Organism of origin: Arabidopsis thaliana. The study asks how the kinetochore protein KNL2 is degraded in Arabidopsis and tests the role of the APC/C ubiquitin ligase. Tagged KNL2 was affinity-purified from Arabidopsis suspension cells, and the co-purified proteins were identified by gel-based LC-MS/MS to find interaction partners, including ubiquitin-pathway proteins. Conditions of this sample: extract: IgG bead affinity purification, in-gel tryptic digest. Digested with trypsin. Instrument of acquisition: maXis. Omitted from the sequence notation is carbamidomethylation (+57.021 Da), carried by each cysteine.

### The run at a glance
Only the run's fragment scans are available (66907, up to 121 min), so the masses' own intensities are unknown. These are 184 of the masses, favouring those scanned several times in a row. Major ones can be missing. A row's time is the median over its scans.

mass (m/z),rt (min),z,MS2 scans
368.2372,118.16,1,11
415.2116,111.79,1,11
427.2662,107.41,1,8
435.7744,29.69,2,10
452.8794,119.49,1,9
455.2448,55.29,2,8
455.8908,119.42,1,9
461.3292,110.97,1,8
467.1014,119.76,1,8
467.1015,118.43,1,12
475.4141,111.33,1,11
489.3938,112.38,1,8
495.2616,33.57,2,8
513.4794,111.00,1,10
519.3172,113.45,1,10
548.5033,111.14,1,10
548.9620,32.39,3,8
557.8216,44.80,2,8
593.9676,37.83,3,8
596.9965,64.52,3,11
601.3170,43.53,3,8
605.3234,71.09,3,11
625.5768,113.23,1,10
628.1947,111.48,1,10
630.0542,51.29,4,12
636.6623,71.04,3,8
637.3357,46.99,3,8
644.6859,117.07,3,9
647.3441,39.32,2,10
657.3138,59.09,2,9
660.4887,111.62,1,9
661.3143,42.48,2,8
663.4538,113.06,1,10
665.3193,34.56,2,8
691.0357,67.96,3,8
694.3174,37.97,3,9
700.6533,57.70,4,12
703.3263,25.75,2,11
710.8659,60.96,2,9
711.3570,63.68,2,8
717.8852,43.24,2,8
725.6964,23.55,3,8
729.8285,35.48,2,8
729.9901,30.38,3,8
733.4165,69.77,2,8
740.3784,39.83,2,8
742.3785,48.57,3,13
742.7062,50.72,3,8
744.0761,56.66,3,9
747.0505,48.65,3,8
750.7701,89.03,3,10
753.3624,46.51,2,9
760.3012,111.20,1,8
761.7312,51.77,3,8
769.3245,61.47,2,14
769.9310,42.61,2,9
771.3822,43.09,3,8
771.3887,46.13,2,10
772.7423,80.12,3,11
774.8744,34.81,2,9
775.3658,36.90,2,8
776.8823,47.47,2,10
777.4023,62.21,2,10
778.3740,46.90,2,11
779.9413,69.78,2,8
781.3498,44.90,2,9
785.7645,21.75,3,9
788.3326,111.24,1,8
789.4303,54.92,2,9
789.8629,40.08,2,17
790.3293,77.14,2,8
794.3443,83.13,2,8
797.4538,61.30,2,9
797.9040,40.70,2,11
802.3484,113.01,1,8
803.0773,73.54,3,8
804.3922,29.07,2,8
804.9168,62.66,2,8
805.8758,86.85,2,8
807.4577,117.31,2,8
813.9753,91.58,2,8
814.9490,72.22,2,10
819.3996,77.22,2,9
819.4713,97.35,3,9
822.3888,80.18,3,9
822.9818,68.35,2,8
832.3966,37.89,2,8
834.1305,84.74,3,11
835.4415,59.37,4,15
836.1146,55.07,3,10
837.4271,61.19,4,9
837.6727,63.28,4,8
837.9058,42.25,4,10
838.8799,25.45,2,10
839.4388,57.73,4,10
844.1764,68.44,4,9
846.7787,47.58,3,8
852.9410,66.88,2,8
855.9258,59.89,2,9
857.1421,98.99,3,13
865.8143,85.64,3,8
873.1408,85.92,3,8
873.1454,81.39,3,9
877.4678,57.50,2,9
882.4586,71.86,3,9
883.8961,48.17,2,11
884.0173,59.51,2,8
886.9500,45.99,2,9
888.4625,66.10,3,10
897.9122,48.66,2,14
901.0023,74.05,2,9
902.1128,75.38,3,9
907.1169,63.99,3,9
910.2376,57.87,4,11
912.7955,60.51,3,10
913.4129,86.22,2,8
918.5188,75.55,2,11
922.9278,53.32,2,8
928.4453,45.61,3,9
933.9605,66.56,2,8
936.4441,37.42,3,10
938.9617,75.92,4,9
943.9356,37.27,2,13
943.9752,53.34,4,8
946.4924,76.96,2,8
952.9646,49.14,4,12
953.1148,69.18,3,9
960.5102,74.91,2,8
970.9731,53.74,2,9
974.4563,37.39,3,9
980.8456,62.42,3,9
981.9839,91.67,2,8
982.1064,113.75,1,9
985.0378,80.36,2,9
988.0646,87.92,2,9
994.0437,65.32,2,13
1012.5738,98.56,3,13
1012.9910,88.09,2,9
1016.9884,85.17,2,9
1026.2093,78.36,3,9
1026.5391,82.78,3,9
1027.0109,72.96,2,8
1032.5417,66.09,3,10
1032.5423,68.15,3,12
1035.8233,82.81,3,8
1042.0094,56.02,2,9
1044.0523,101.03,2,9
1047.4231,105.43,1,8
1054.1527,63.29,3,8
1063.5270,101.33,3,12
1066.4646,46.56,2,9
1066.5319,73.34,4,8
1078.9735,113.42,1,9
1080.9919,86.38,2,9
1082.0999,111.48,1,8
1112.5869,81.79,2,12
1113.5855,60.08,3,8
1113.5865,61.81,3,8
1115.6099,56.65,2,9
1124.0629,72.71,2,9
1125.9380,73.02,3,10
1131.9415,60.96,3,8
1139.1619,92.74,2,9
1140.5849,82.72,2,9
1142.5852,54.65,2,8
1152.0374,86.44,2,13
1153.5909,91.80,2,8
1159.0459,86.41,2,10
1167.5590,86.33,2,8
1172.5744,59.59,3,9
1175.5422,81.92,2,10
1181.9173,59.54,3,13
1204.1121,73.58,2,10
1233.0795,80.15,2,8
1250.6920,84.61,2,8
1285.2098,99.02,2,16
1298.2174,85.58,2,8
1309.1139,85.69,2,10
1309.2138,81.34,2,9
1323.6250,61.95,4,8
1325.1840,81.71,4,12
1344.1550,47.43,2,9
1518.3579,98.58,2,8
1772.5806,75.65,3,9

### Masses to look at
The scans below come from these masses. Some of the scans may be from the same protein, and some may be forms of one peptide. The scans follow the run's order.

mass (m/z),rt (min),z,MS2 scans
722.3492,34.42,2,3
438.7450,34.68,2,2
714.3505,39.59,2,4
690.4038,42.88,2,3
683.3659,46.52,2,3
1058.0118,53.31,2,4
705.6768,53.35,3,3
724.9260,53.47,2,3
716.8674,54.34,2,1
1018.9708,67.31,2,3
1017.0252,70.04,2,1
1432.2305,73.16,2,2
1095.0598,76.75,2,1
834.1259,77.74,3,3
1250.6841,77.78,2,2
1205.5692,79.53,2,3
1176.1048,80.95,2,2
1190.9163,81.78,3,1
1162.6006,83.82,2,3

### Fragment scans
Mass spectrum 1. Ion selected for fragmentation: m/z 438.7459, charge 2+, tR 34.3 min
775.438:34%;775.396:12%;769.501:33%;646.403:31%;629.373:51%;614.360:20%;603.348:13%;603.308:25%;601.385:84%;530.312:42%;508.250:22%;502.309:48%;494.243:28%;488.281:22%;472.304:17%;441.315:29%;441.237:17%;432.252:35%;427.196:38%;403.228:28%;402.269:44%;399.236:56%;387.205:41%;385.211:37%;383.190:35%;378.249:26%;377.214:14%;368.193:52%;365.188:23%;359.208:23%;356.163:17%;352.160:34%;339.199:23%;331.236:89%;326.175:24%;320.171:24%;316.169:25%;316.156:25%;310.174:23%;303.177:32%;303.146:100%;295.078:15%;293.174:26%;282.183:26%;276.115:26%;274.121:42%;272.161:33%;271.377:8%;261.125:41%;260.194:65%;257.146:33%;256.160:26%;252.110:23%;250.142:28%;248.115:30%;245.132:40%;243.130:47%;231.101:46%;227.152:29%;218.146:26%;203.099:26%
Identified fragments: 260.19 y2 | 331.24 y3 | 402.27 y4 | 646.40 y6 | 775.44 y7 | 231.10 b2 | 629.37 y6-NH3 | 326.18 b3-H2O | 203.10 a2 | 274.12 MAA internal | 316.17 LMA internal | 387.21 LMAA internal
Peptide call: TELMAALK (almost certain, 98%)

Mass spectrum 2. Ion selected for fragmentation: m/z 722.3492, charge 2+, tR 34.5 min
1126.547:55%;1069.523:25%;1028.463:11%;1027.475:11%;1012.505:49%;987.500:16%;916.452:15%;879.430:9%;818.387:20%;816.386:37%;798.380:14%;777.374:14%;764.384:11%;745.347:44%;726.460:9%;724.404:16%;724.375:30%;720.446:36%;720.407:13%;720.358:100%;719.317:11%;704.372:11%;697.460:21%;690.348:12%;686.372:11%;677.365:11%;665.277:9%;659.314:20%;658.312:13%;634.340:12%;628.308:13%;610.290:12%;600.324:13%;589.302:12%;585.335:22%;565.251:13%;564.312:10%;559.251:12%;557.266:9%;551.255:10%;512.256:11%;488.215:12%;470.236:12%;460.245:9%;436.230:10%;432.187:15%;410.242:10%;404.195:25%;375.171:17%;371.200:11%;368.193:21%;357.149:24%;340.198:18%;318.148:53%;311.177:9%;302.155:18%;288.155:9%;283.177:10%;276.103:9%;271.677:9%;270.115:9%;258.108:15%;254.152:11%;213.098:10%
Identified fragments: 213.10 y2 | 270.12 y3 | 357.15 y4 | 470.24 y5 | 557.27 y6 | 658.31 y7 | 745.35 y8 | 816.39 y9 | 1012.51 y11 | 1069.52 y12 | 1126.55 y13 | 318.15 b3 | 375.17 b4 | 432.19 b5 | 628.31 b7 | 798.38 y9-H2O | 368.19 b5-CH4SO | 564.31 b7-CH4SO | 610.29 b7-H2O | 404.20 a5 | 690.35 prec-CH4SO(2+) | 288.16 SLS internal
Peptide call: M[Oxidation]GLGGPVASTSLSGGH (almost certain, 99%)

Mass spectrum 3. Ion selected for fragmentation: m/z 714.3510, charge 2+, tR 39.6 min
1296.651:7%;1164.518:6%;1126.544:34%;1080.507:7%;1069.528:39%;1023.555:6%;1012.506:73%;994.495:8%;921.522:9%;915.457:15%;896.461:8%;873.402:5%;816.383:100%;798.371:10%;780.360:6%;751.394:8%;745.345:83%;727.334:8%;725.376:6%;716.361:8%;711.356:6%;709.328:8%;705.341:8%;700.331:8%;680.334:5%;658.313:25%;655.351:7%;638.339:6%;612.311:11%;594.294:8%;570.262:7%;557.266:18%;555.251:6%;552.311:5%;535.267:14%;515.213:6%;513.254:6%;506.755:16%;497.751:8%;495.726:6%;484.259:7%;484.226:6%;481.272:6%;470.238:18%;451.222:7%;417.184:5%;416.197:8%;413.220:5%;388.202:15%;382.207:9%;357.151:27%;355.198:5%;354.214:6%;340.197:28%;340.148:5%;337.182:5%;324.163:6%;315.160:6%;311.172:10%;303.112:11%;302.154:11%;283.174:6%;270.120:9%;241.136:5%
Compared with scan 2, this peptide measures about 16.00 Da lighter. Recurring here: that scan's y5, y6, y7, y8, y9, y11, y12 and y13. Shifted by that mass: scan 2's b3 to 302.15, b5 to 416.20, b7 to 612.31.
Identified fragments: 270.12 y3 | 357.15 y4 | 470.24 y5 | 557.27 y6 | 658.31 y7 | 745.35 y8 | 816.38 y9 | 915.46 y10 | 1012.51 y11 | 506.76 y11(2+) | 1069.53 y12 | 535.27 y12(2+) | 1126.54 y13 | 1296.65 y15 | 302.15 b3 | 416.20 b5 | 513.25 b6 | 612.31 b7 | 727.33 y8-H2O | 798.37 y9-H2O | 994.50 y11-H2O | 497.75 y11-H2O(2+) | 388.20 a5 | 705.34 prec-H2O(2+) | 311.17 GGPV internal | 355.20 PVAS internal
Peptide call: MGLGGPVASTSLSGGH (almost certain, 99%)

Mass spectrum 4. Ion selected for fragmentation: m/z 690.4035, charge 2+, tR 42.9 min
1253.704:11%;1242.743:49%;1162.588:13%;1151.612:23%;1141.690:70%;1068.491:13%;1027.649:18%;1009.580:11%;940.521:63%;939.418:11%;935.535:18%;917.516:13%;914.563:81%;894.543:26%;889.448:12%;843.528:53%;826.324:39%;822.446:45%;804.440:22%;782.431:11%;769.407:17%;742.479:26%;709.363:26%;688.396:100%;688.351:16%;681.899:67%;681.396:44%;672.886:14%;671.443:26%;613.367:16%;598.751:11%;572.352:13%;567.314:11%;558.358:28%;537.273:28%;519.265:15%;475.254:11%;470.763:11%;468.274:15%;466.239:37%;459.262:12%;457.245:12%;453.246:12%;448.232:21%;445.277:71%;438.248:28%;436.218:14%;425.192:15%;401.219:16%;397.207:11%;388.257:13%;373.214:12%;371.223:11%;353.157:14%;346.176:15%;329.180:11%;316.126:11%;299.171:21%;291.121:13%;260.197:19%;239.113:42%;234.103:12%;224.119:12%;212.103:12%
Identified fragments: 260.20 y2 | 388.26 y3 | 445.28 y4 | 558.36 y5 | 671.44 y6 | 742.48 y7 | 843.53 y8 | 914.56 y9 | 1027.65 y10 | 1141.69 y11 | 1242.74 y12 | 239.11 b2 | 353.16 b3 | 466.24 b4 | 537.27 b5 | 709.36 b7 | 822.45 b8 | 935.54 b9 | 468.27 b9(2+) | 371.22 y3-NH3 | 613.37 y12-NH3(2+) | 448.23 b4-H2O | 519.27 b5-H2O | 346.18 b7-H2O(2+) | 804.44 b8-H2O | 917.52 b9-H2O | 459.26 b9-H2O(2+) | 438.25 a4 | 681.40 prec-H2O(2+) | 681.90 prec-NH3(2+) | 299.17 NIA internal | 329.18 TNI internal
Peptide call: HTNIATALLGQIK (almost certain, 99%)

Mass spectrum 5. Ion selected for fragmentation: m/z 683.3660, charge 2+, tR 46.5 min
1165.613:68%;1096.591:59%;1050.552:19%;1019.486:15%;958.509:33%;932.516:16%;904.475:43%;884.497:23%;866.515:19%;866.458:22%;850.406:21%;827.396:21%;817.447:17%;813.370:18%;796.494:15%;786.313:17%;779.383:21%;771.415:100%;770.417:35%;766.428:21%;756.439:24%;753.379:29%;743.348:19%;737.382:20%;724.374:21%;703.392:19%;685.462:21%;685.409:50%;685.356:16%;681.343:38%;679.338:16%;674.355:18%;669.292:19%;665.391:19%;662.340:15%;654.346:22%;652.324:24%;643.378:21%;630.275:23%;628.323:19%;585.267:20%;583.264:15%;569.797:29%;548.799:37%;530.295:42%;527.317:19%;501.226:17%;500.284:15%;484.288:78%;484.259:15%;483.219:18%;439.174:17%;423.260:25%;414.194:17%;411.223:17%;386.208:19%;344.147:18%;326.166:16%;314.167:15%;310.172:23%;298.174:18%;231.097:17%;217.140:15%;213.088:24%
Identified fragments: 310.17 y2 | 423.26 y3 | 665.39 y5 | 766.43 y6 | 1165.61 y10 | 501.23 b5 | 483.22 b5-H2O | 583.26 b6-NH3 | 813.37 b8-NH3 | 674.36 prec-H2O(2+)
Peptide call: SLDGQVTEIIYK (almost certain, 99%)

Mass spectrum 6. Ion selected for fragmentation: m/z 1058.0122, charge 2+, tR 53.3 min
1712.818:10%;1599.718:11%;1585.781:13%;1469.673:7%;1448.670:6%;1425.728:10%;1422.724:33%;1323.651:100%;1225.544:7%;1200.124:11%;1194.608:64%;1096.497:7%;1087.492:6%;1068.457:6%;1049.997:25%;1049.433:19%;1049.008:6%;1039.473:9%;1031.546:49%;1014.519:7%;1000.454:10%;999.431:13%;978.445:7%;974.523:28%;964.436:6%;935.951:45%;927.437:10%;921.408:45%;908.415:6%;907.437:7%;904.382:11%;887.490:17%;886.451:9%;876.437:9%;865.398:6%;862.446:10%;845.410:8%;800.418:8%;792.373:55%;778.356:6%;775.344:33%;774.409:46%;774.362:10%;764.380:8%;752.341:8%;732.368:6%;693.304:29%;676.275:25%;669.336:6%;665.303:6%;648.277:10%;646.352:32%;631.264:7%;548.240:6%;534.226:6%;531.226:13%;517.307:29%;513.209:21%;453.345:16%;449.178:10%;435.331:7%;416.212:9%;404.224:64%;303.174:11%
Identified fragments: 303.17 y2 | 404.22 y3 | 517.31 y4 | 646.35 y5 | 774.41 y6 | 887.49 y7 | 974.52 y8 | 1031.55 y9 | 1194.61 y10 | 1323.65 y11 | 1422.72 y12 | 1585.78 y13 | 907.44 y16(2+) | 935.95 y17(2+) | 693.30 b7 | 792.37 b8 | 921.41 b9 | 1469.67 b14 | 1014.52 y9-NH3 | 927.44 y17-NH3(2+) | 513.21 b6-NH3 | 676.28 b7-NH3 | 774.36 b8-H2O | 775.34 b8-NH3 | 904.38 b9-NH3 | 665.30 a7 | 1049.01 prec-H2O(2+)
Peptide call: MIGGGNYVEYGSLQELTQR (almost certain, 99%)

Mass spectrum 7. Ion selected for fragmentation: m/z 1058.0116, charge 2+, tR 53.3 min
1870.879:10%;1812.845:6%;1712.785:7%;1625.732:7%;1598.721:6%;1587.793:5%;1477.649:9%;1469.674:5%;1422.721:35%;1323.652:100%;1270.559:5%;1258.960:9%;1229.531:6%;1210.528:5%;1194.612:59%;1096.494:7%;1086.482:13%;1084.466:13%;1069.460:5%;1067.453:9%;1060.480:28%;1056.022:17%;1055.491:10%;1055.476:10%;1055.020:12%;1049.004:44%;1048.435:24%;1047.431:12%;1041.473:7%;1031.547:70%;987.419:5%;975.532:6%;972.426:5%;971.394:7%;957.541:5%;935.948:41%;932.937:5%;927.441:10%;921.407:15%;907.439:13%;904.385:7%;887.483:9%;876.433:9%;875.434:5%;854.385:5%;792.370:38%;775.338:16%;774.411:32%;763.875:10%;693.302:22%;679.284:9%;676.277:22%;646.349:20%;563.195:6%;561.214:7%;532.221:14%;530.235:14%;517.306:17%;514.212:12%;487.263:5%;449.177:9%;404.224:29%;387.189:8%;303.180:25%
Same precursor as scan 6 and at about the same time. The peaks in common include that scan's y6, y7, y9, y10, y11, y12, y16(2+) and y17(2+).
Identified fragments: 303.18 y2 | 404.22 y3 | 517.31 y4 | 646.35 y5 | 774.41 y6 | 887.48 y7 | 1031.55 y9 | 1194.61 y10 | 1323.65 y11 | 1422.72 y12 | 907.44 y16(2+) | 1870.88 y17 | 935.95 y17(2+) | 530.24 b6 | 693.30 b7 | 792.37 b8 | 921.41 b9 | 1084.47 b10 | 1469.67 b14 | 1598.72 b15 | 1812.85 b17 | 927.44 y17-NH3(2+) | 676.28 b7-NH3 | 775.34 b8-NH3 | 904.39 b9-NH3 | 1067.45 b10-NH3 | 1210.53 b12-H2O | 1049.00 prec-H2O(2+)
Peptide call: MIGGGNYVEYGSLQELTQR (almost certain, 99%)

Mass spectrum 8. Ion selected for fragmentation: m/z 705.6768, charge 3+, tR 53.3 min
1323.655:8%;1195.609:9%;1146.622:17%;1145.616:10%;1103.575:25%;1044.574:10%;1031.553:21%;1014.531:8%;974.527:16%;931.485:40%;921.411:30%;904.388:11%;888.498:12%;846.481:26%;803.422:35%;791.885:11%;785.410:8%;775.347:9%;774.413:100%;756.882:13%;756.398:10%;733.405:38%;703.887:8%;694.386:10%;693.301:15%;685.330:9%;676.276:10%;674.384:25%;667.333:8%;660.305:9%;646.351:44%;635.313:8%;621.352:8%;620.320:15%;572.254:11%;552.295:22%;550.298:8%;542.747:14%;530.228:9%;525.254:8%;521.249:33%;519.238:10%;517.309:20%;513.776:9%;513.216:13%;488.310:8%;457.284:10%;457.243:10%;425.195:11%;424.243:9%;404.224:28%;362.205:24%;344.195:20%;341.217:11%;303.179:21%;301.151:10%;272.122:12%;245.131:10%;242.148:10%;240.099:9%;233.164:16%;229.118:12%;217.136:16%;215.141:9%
The same neutral mass as scan 7, at another charge and at about the same time. The peaks in common include scan 7's b9, y2, y3, y4, y5, y6, y9 and y11.
Identified fragments: 303.18 y2 | 404.22 y3 | 517.31 y4 | 646.35 y5 | 774.41 y6 | 974.53 y8 | 1031.55 y9 | 1323.66 y11 | 245.13 b2 | 693.30 b7 | 921.41 b9 | 756.40 y6-H2O | 1014.53 y9-NH3 | 513.22 b6-NH3 | 676.28 b7-NH3 | 775.35 b8-NH3 | 904.39 b9-NH3 | 217.14 a2
Peptide call: MIGGGNYVEYGSLQELTQR (almost certain, 99%)

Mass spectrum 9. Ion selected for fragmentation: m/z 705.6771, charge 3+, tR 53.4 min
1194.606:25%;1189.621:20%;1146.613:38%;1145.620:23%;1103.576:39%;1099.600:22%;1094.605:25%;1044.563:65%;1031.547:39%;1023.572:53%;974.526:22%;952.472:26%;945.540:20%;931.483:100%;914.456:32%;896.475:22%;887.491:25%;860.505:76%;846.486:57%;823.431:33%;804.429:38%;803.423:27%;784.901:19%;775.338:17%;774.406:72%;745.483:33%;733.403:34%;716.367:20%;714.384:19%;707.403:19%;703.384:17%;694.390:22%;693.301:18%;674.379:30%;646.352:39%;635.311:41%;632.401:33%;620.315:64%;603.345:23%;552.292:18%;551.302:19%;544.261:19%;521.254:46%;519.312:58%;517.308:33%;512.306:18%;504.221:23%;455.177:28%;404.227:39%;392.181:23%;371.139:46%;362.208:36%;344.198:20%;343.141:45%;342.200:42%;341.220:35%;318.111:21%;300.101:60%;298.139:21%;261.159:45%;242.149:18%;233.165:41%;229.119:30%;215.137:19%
Same neutral mass as scan 6, in a different charge state and at about the same time. Shared peaks include that scan's y3, y4, y5, y6, y7, y8, y9 and y10.
Identified fragments: 404.23 y3 | 517.31 y4 | 646.35 y5 | 774.41 y6 | 887.49 y7 | 974.53 y8 | 1031.55 y9 | 1194.61 y10 | 693.30 b7 | 775.34 b8-NH3
Peptide call: MIGGGNYVEYGSLQELTQR (almost certain, 99%)

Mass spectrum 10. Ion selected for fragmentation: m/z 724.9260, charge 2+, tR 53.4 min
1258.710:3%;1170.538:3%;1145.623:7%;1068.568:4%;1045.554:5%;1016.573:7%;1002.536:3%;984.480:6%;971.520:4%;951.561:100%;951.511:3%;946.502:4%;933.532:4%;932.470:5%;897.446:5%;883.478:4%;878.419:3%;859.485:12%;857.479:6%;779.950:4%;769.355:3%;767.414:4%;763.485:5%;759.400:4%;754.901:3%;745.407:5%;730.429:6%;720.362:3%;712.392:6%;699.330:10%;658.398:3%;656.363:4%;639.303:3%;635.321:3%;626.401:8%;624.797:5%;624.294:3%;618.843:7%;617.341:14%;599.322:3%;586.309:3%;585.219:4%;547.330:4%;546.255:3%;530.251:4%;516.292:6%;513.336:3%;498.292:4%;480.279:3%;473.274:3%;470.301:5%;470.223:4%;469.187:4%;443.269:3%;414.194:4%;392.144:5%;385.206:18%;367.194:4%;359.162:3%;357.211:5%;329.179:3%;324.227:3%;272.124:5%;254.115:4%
Identified fragments: 626.40 y5 | 951.56 y8 | 272.12 b3 | 385.21 b4 | 498.29 b5 | 254.12 b3-H2O | 367.19 b4-H2O | 480.28 b5-H2O | 357.21 a4 | 470.30 a5 | 324.23 PLI internal
Peptide call: SSPLIPVEPLIQR (highly likely, 85%)

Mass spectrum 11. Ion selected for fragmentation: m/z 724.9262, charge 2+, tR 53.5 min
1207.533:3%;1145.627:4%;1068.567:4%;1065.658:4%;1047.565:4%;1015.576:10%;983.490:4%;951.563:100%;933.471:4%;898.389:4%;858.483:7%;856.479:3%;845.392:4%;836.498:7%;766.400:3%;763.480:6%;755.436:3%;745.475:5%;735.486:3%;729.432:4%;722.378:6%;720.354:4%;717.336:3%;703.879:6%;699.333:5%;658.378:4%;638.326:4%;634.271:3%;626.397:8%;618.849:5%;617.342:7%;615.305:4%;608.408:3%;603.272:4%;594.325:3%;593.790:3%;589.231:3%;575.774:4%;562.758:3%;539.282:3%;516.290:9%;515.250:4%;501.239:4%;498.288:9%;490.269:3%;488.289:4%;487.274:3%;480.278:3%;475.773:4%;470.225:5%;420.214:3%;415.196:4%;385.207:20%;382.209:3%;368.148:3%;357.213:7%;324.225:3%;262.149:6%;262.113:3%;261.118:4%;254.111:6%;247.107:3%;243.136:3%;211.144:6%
The same precursor as scan 10 and at about the same time. The peaks in common include that scan's b4, b5, y5 and y8.
Identified fragments: 626.40 y5 | 755.44 y6 | 951.56 y8 | 385.21 b4 | 498.29 b5 | 836.50 y7-H2O | 254.11 b3-H2O | 480.28 b5-H2O | 1015.58 b10-H2O | 357.21 a4 | 211.14 PL internal | 324.23 PLI internal
Peptide call: SSPLIPVEPLIQR (highly likely, 90%)

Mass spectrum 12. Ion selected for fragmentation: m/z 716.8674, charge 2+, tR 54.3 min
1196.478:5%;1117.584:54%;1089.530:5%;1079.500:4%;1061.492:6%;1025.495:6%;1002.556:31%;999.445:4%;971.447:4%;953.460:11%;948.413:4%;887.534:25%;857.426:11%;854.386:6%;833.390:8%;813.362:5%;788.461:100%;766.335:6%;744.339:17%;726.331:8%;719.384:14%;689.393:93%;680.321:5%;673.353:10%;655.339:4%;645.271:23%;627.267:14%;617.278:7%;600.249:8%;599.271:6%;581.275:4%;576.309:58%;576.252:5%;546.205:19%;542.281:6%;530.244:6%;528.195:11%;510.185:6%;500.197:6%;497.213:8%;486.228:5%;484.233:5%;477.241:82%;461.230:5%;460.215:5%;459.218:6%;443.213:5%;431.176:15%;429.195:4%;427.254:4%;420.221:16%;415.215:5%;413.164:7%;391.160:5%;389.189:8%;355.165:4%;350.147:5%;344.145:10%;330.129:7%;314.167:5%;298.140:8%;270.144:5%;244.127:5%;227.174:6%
Identified fragments: 576.31 y5 | 788.46 y7 | 673.35 y12(2+) | 645.27 b6 | 857.43 b8 | 627.27 b6-H2O | 330.13 VDD internal | 443.21 LVDD internal
Peptide call: SNSNEILVDDKAK (more likely than not, 75%)

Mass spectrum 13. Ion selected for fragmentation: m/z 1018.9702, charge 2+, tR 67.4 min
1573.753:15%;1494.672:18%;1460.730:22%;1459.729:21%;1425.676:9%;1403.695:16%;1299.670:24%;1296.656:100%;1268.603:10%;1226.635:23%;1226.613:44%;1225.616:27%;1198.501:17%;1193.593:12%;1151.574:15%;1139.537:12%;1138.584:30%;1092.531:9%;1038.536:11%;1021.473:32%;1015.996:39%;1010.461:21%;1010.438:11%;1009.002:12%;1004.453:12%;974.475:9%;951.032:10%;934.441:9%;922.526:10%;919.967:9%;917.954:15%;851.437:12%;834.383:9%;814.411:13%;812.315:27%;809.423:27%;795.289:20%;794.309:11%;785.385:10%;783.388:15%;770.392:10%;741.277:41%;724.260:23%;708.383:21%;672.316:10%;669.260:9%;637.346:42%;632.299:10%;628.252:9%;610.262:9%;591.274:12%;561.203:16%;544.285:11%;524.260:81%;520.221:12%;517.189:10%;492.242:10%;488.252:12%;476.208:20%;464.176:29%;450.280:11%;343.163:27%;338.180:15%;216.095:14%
Identified fragments: 338.18 y2 | 524.26 y3 | 637.35 y4 | 708.38 y5 | 809.42 y6 | 922.53 y7 | 1138.58 y9 | 1225.62 y10 | 1296.66 y11 | 1459.73 y12 | 1573.75 y13 | 917.95 y16(2+) | 464.18 b5 | 741.28 b7 | 812.32 b8 | 561.20 b6-NH3 | 724.26 b7-NH3 | 794.31 b8-H2O | 795.29 b8-NH3 | 1010.46 prec-NH3(2+) | 1460.73 y12 M+1
Peptide call: SDGGFNYASTDLTALWYR (almost certain, 99%)

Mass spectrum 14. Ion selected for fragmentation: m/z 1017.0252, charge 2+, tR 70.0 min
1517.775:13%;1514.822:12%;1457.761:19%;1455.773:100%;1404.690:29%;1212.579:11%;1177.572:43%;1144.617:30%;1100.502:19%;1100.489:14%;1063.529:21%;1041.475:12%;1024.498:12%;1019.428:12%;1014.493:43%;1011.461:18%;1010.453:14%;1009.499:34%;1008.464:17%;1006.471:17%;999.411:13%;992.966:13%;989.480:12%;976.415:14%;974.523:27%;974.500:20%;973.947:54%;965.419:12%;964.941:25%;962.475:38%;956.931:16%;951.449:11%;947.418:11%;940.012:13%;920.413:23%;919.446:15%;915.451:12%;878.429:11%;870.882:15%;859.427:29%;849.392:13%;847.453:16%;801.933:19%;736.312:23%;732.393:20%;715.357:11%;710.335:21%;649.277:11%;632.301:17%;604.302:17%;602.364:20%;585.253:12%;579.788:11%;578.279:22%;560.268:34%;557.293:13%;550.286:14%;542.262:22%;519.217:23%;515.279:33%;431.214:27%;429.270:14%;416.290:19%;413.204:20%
Identified fragments: 732.39 y6 | 974.52 y8 | 1144.62 y10 | 1455.77 y13 | 801.93 y14(2+) | 431.21 b4 | 578.28 b5 | 715.36 y6-NH3 | 413.20 b4-H2O | 560.27 b5-H2O | 550.29 a5
Peptide call: STLEFPDVAVEIETQLNK (more likely than not, 70%)

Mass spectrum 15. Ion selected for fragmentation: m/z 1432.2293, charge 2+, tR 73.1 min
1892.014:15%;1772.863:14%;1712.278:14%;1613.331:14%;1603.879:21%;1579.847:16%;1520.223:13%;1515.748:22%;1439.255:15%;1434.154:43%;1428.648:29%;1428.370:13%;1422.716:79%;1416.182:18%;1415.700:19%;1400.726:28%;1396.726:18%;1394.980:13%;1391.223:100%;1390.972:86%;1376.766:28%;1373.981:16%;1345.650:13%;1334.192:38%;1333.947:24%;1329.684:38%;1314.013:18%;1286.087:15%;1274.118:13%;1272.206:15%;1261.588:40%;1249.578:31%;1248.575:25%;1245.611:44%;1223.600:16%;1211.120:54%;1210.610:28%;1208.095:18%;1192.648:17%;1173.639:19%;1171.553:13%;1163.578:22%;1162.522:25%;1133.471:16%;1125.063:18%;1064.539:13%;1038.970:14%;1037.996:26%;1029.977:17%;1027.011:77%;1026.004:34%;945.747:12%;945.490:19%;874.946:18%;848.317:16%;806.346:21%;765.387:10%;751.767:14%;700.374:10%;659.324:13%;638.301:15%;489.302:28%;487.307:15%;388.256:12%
Identified fragments: 388.26 y4 | 489.30 y5 | 1173.64 y11 | 1396.73 y27(2+) | 1162.52 b11 | 1261.59 b12
Peptide call: AAEEVIFGESEVTTGAVSDLQQITGLAK (about even, 60%)

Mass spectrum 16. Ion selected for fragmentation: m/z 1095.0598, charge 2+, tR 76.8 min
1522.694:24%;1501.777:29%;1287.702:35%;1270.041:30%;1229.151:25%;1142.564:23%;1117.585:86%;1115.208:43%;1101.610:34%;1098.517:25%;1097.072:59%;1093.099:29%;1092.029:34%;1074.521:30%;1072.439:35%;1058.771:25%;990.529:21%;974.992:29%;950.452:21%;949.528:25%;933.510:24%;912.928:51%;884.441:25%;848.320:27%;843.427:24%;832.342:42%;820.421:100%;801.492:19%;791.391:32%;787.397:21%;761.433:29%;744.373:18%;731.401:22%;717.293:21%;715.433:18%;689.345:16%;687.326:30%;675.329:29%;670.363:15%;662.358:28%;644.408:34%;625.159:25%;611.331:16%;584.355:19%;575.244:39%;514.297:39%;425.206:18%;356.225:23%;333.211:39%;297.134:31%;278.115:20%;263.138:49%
Identified fragments: 333.21 y3 | 644.41 y6 | 715.43 y7 | 1117.59 y10 | 1287.70 y12 | 1501.78 y14 | 575.24 b5 | 787.40 b7
Peptide call: SIENMLVDGIDTWAPTLSVK (highly likely, 85%)

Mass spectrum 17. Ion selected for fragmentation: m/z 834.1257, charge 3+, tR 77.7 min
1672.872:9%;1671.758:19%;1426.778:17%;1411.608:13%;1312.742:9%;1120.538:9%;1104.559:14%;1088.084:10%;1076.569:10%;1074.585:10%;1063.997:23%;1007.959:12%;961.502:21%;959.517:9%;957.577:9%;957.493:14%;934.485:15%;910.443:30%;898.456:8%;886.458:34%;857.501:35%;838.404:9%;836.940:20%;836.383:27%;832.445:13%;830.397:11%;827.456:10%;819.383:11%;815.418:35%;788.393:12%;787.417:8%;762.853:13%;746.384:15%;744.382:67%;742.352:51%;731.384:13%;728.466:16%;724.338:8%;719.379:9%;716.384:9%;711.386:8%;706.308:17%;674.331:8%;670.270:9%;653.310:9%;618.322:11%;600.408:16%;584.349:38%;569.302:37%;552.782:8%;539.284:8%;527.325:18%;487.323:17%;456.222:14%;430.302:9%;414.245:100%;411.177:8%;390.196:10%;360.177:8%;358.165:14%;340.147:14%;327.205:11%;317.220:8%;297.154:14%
Identified fragments: 317.22 y3 | 430.30 y4 | 487.32 y5 | 600.41 y6 | 728.47 y7 | 857.50 y8 | 1312.74 y13 | 1426.78 y14 | 327.21 b3 | 618.32 b6 | 719.38 b7 | 961.50 b9 | 1074.59 b10 | 830.40 b8-H2O
Peptide call: NVIYGATEILNGGELVEQLGLLGK (almost certain, 99%)

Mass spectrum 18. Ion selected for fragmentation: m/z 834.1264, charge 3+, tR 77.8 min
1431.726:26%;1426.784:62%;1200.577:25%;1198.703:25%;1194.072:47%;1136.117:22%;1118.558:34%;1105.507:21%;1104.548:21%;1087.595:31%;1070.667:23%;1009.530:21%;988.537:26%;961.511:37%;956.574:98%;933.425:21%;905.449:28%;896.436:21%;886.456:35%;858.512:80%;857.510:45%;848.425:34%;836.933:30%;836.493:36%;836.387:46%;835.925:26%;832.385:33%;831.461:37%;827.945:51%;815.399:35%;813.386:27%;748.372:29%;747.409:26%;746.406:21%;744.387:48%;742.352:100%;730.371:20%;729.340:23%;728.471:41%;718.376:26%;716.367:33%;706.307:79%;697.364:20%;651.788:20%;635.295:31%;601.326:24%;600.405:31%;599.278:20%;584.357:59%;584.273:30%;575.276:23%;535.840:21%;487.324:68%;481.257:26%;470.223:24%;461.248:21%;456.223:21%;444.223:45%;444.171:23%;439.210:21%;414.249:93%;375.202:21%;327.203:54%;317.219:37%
Same precursor as scan 17 and at about the same time. Shared peaks include that scan's b3, b9, y3, y5, y6, y7, y8 and y14.
Identified fragments: 317.22 y3 | 487.32 y5 | 600.41 y6 | 728.47 y7 | 857.51 y8 | 956.57 y9 | 1198.70 y11 | 1426.78 y14 | 1087.60 y21(2+) | 327.20 b3 | 848.43 b8 | 961.51 b9 | 1431.73 b14
Peptide call: NVIYGATEILNGGELVEQLGLLGK (almost certain, 99%)

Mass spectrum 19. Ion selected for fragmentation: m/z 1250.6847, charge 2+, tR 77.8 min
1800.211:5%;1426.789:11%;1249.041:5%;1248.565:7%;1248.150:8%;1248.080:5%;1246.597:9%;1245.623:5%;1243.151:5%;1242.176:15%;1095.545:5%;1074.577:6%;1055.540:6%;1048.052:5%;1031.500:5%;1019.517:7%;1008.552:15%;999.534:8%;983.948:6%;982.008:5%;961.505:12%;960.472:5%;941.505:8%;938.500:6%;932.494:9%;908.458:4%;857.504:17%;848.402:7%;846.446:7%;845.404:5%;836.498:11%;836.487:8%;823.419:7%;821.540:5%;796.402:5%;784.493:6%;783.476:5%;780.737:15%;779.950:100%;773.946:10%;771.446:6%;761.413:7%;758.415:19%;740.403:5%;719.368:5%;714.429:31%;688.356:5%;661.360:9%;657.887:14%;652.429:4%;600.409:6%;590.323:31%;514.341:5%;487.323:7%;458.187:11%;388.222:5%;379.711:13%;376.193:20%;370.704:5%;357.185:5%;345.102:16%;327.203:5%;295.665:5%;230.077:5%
Same neutral mass as scan 17, in a different charge state and at about the same time. Recurring here: that scan's b3, b7, b9, b10, y5, y6, y8 and y14.
Identified fragments: 487.32 y5 | 600.41 y6 | 857.50 y8 | 1426.79 y14 | 327.20 b3 | 719.37 b7 | 848.40 b8 | 961.51 b9 | 1074.58 b10 | 1245.62 b12 | 1242.18 prec-NH3(2+)
Peptide call: NVIYGATEILNGGELVEQLGLLGK (highly likely, 90%)

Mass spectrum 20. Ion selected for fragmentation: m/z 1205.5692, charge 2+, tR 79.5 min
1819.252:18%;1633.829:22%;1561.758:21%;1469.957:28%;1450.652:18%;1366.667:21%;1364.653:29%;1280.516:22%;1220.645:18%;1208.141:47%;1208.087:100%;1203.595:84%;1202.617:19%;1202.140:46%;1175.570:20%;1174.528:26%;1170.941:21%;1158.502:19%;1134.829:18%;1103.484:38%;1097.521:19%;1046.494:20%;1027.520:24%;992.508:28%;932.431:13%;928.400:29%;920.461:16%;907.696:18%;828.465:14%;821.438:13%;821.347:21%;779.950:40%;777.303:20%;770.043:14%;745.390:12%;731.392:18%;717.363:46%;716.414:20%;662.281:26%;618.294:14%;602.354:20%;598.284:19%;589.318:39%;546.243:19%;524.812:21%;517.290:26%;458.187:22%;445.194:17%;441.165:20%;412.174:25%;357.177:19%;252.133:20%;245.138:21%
Identified fragments: 517.29 y4 | 717.36 y6 | 1364.65 y12 | 1633.83 y15 | 932.43 y17(2+) | 662.28 b7 | 777.30 b8 | 1046.49 b11 | 1103.48 b12 | 1202.62 y10-H2O | 1203.60 y10-NH3 | 357.18 ENI internal
Peptide call: GGGDFIDDGLVGSFENIEAGWVR (highly likely, 90%)

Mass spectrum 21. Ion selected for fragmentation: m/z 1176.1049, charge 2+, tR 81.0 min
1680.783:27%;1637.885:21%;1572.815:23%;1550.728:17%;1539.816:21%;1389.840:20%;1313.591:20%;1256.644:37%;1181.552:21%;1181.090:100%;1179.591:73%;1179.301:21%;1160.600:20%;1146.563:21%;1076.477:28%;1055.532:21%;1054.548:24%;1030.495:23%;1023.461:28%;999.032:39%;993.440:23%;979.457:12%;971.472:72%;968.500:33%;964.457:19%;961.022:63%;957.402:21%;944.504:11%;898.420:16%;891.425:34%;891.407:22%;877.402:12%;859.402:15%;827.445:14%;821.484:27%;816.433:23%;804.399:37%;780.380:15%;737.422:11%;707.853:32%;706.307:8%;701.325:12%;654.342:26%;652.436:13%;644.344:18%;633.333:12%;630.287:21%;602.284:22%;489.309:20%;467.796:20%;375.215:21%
Identified fragments: none
Peptide call: unassigned

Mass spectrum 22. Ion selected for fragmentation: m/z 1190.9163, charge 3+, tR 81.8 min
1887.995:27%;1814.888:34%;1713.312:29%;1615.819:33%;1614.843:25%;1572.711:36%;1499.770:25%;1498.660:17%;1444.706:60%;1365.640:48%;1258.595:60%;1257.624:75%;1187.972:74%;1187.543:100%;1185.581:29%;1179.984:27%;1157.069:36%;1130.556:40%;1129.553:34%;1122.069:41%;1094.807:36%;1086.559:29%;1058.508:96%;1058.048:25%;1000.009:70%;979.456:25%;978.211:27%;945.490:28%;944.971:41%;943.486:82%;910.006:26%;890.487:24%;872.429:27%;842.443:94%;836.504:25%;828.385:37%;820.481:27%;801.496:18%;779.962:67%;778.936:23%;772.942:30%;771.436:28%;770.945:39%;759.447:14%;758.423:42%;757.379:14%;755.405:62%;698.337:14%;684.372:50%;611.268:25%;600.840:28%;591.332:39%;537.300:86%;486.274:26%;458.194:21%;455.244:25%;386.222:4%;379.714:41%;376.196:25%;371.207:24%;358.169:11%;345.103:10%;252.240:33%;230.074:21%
Identified fragments: 537.30 y4 | 684.37 y5 | 755.41 y6 | 842.44 y7 | 943.49 y8 | 1058.51 y9 | 1129.55 y10 | 1258.60 y11 | 1572.71 y14 | 758.42 b7 | 1444.71 b13 | 1614.84 b15 | 1814.89 b17 | 1130.56 y10 M+1
Peptide call: LISTETINQSEVEAVEAALNEAEADTSAFQYVK (highly likely, 90%)

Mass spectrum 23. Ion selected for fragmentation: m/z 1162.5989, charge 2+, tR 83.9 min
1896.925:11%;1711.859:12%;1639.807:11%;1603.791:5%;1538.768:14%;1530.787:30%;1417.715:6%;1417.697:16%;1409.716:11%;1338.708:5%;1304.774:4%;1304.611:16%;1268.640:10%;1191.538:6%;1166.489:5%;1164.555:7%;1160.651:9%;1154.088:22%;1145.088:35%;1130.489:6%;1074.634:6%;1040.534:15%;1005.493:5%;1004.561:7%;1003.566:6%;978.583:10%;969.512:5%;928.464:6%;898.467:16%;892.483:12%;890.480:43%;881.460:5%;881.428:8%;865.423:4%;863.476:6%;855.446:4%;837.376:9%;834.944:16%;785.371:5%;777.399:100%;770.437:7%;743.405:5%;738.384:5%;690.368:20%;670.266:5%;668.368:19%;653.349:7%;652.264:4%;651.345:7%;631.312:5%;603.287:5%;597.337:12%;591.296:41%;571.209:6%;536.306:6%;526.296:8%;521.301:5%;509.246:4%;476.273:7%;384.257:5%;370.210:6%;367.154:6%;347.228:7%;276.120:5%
Identified fragments: none
Peptide call: unknown

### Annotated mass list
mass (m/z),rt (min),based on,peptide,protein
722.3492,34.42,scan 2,M[Oxidation]GLGGPVASTSLSGGH,SLY1
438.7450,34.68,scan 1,TELMAALK,SLY1
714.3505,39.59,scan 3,MGLGGPVASTSLSGGH,SLY1
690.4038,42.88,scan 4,HTNIATALLGQIK,SLY1
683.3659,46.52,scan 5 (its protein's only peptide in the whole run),SLDGQVTEIIYK,WRKY3 (or a close relative) (rests on one peptide)
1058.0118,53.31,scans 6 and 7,MIGGGNYVEYGSLQELTQR,SLY1
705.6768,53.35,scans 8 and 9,MIGGGNYVEYGSLQELTQR,SLY1
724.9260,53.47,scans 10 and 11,SSPLIPVEPLIQR,At5g11310
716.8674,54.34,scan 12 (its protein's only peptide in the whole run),SNSNEILVDDKAK (uncertain),"hypothetical protein (A0A178VXK3), if the peptide is right (rests on one peptide)"
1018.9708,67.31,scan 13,SDGGFNYASTDLTALWYR,At1g66530 (or a close relative)
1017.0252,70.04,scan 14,STLEFPDVAVEIETQLNK (uncertain),"SLY1, if the peptide is right"
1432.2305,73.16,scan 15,AAEEVIFGESEVTTGAVSDLQQITGLAK (uncertain),"FTSH8, if the peptide is right"
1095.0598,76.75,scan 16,SIENMLVDGIDTWAPTLSVK,At1g66530
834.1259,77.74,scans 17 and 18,NVIYGATEILNGGELVEQLGLLGK,SLY1
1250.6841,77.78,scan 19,NVIYGATEILNGGELVEQLGLLGK,SLY1
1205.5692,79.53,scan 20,GGGDFIDDGLVGSFENIEAGWVR,ASE1
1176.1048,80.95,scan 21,unknown,-
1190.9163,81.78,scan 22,LISTETINQSEVEAVEAALNEAEADTSAFQYVK,SLY1
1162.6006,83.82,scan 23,unknown,-

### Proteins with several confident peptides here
- Scans 1, 2, 3, 4, 6, 7, 8, 9, 17, 18, 19 and 22: 6 peptides of SEC1 family transport protein SLY1 (SLY1, Q9SL48). These scans cover residues 372-384, 407-414, 430-462, 563-581, 587-610 and 612-627 of its 627 residues. Scan 14 may belong here too.
- Scans 13 and 16: 2 peptides of Arginine--tRNA ligase, cytoplasmic (At1g66530, Q9C713). These scans cover residues 110-129 and 316-333 of its 590 residues. 1 of the peptides could also come from a close relative.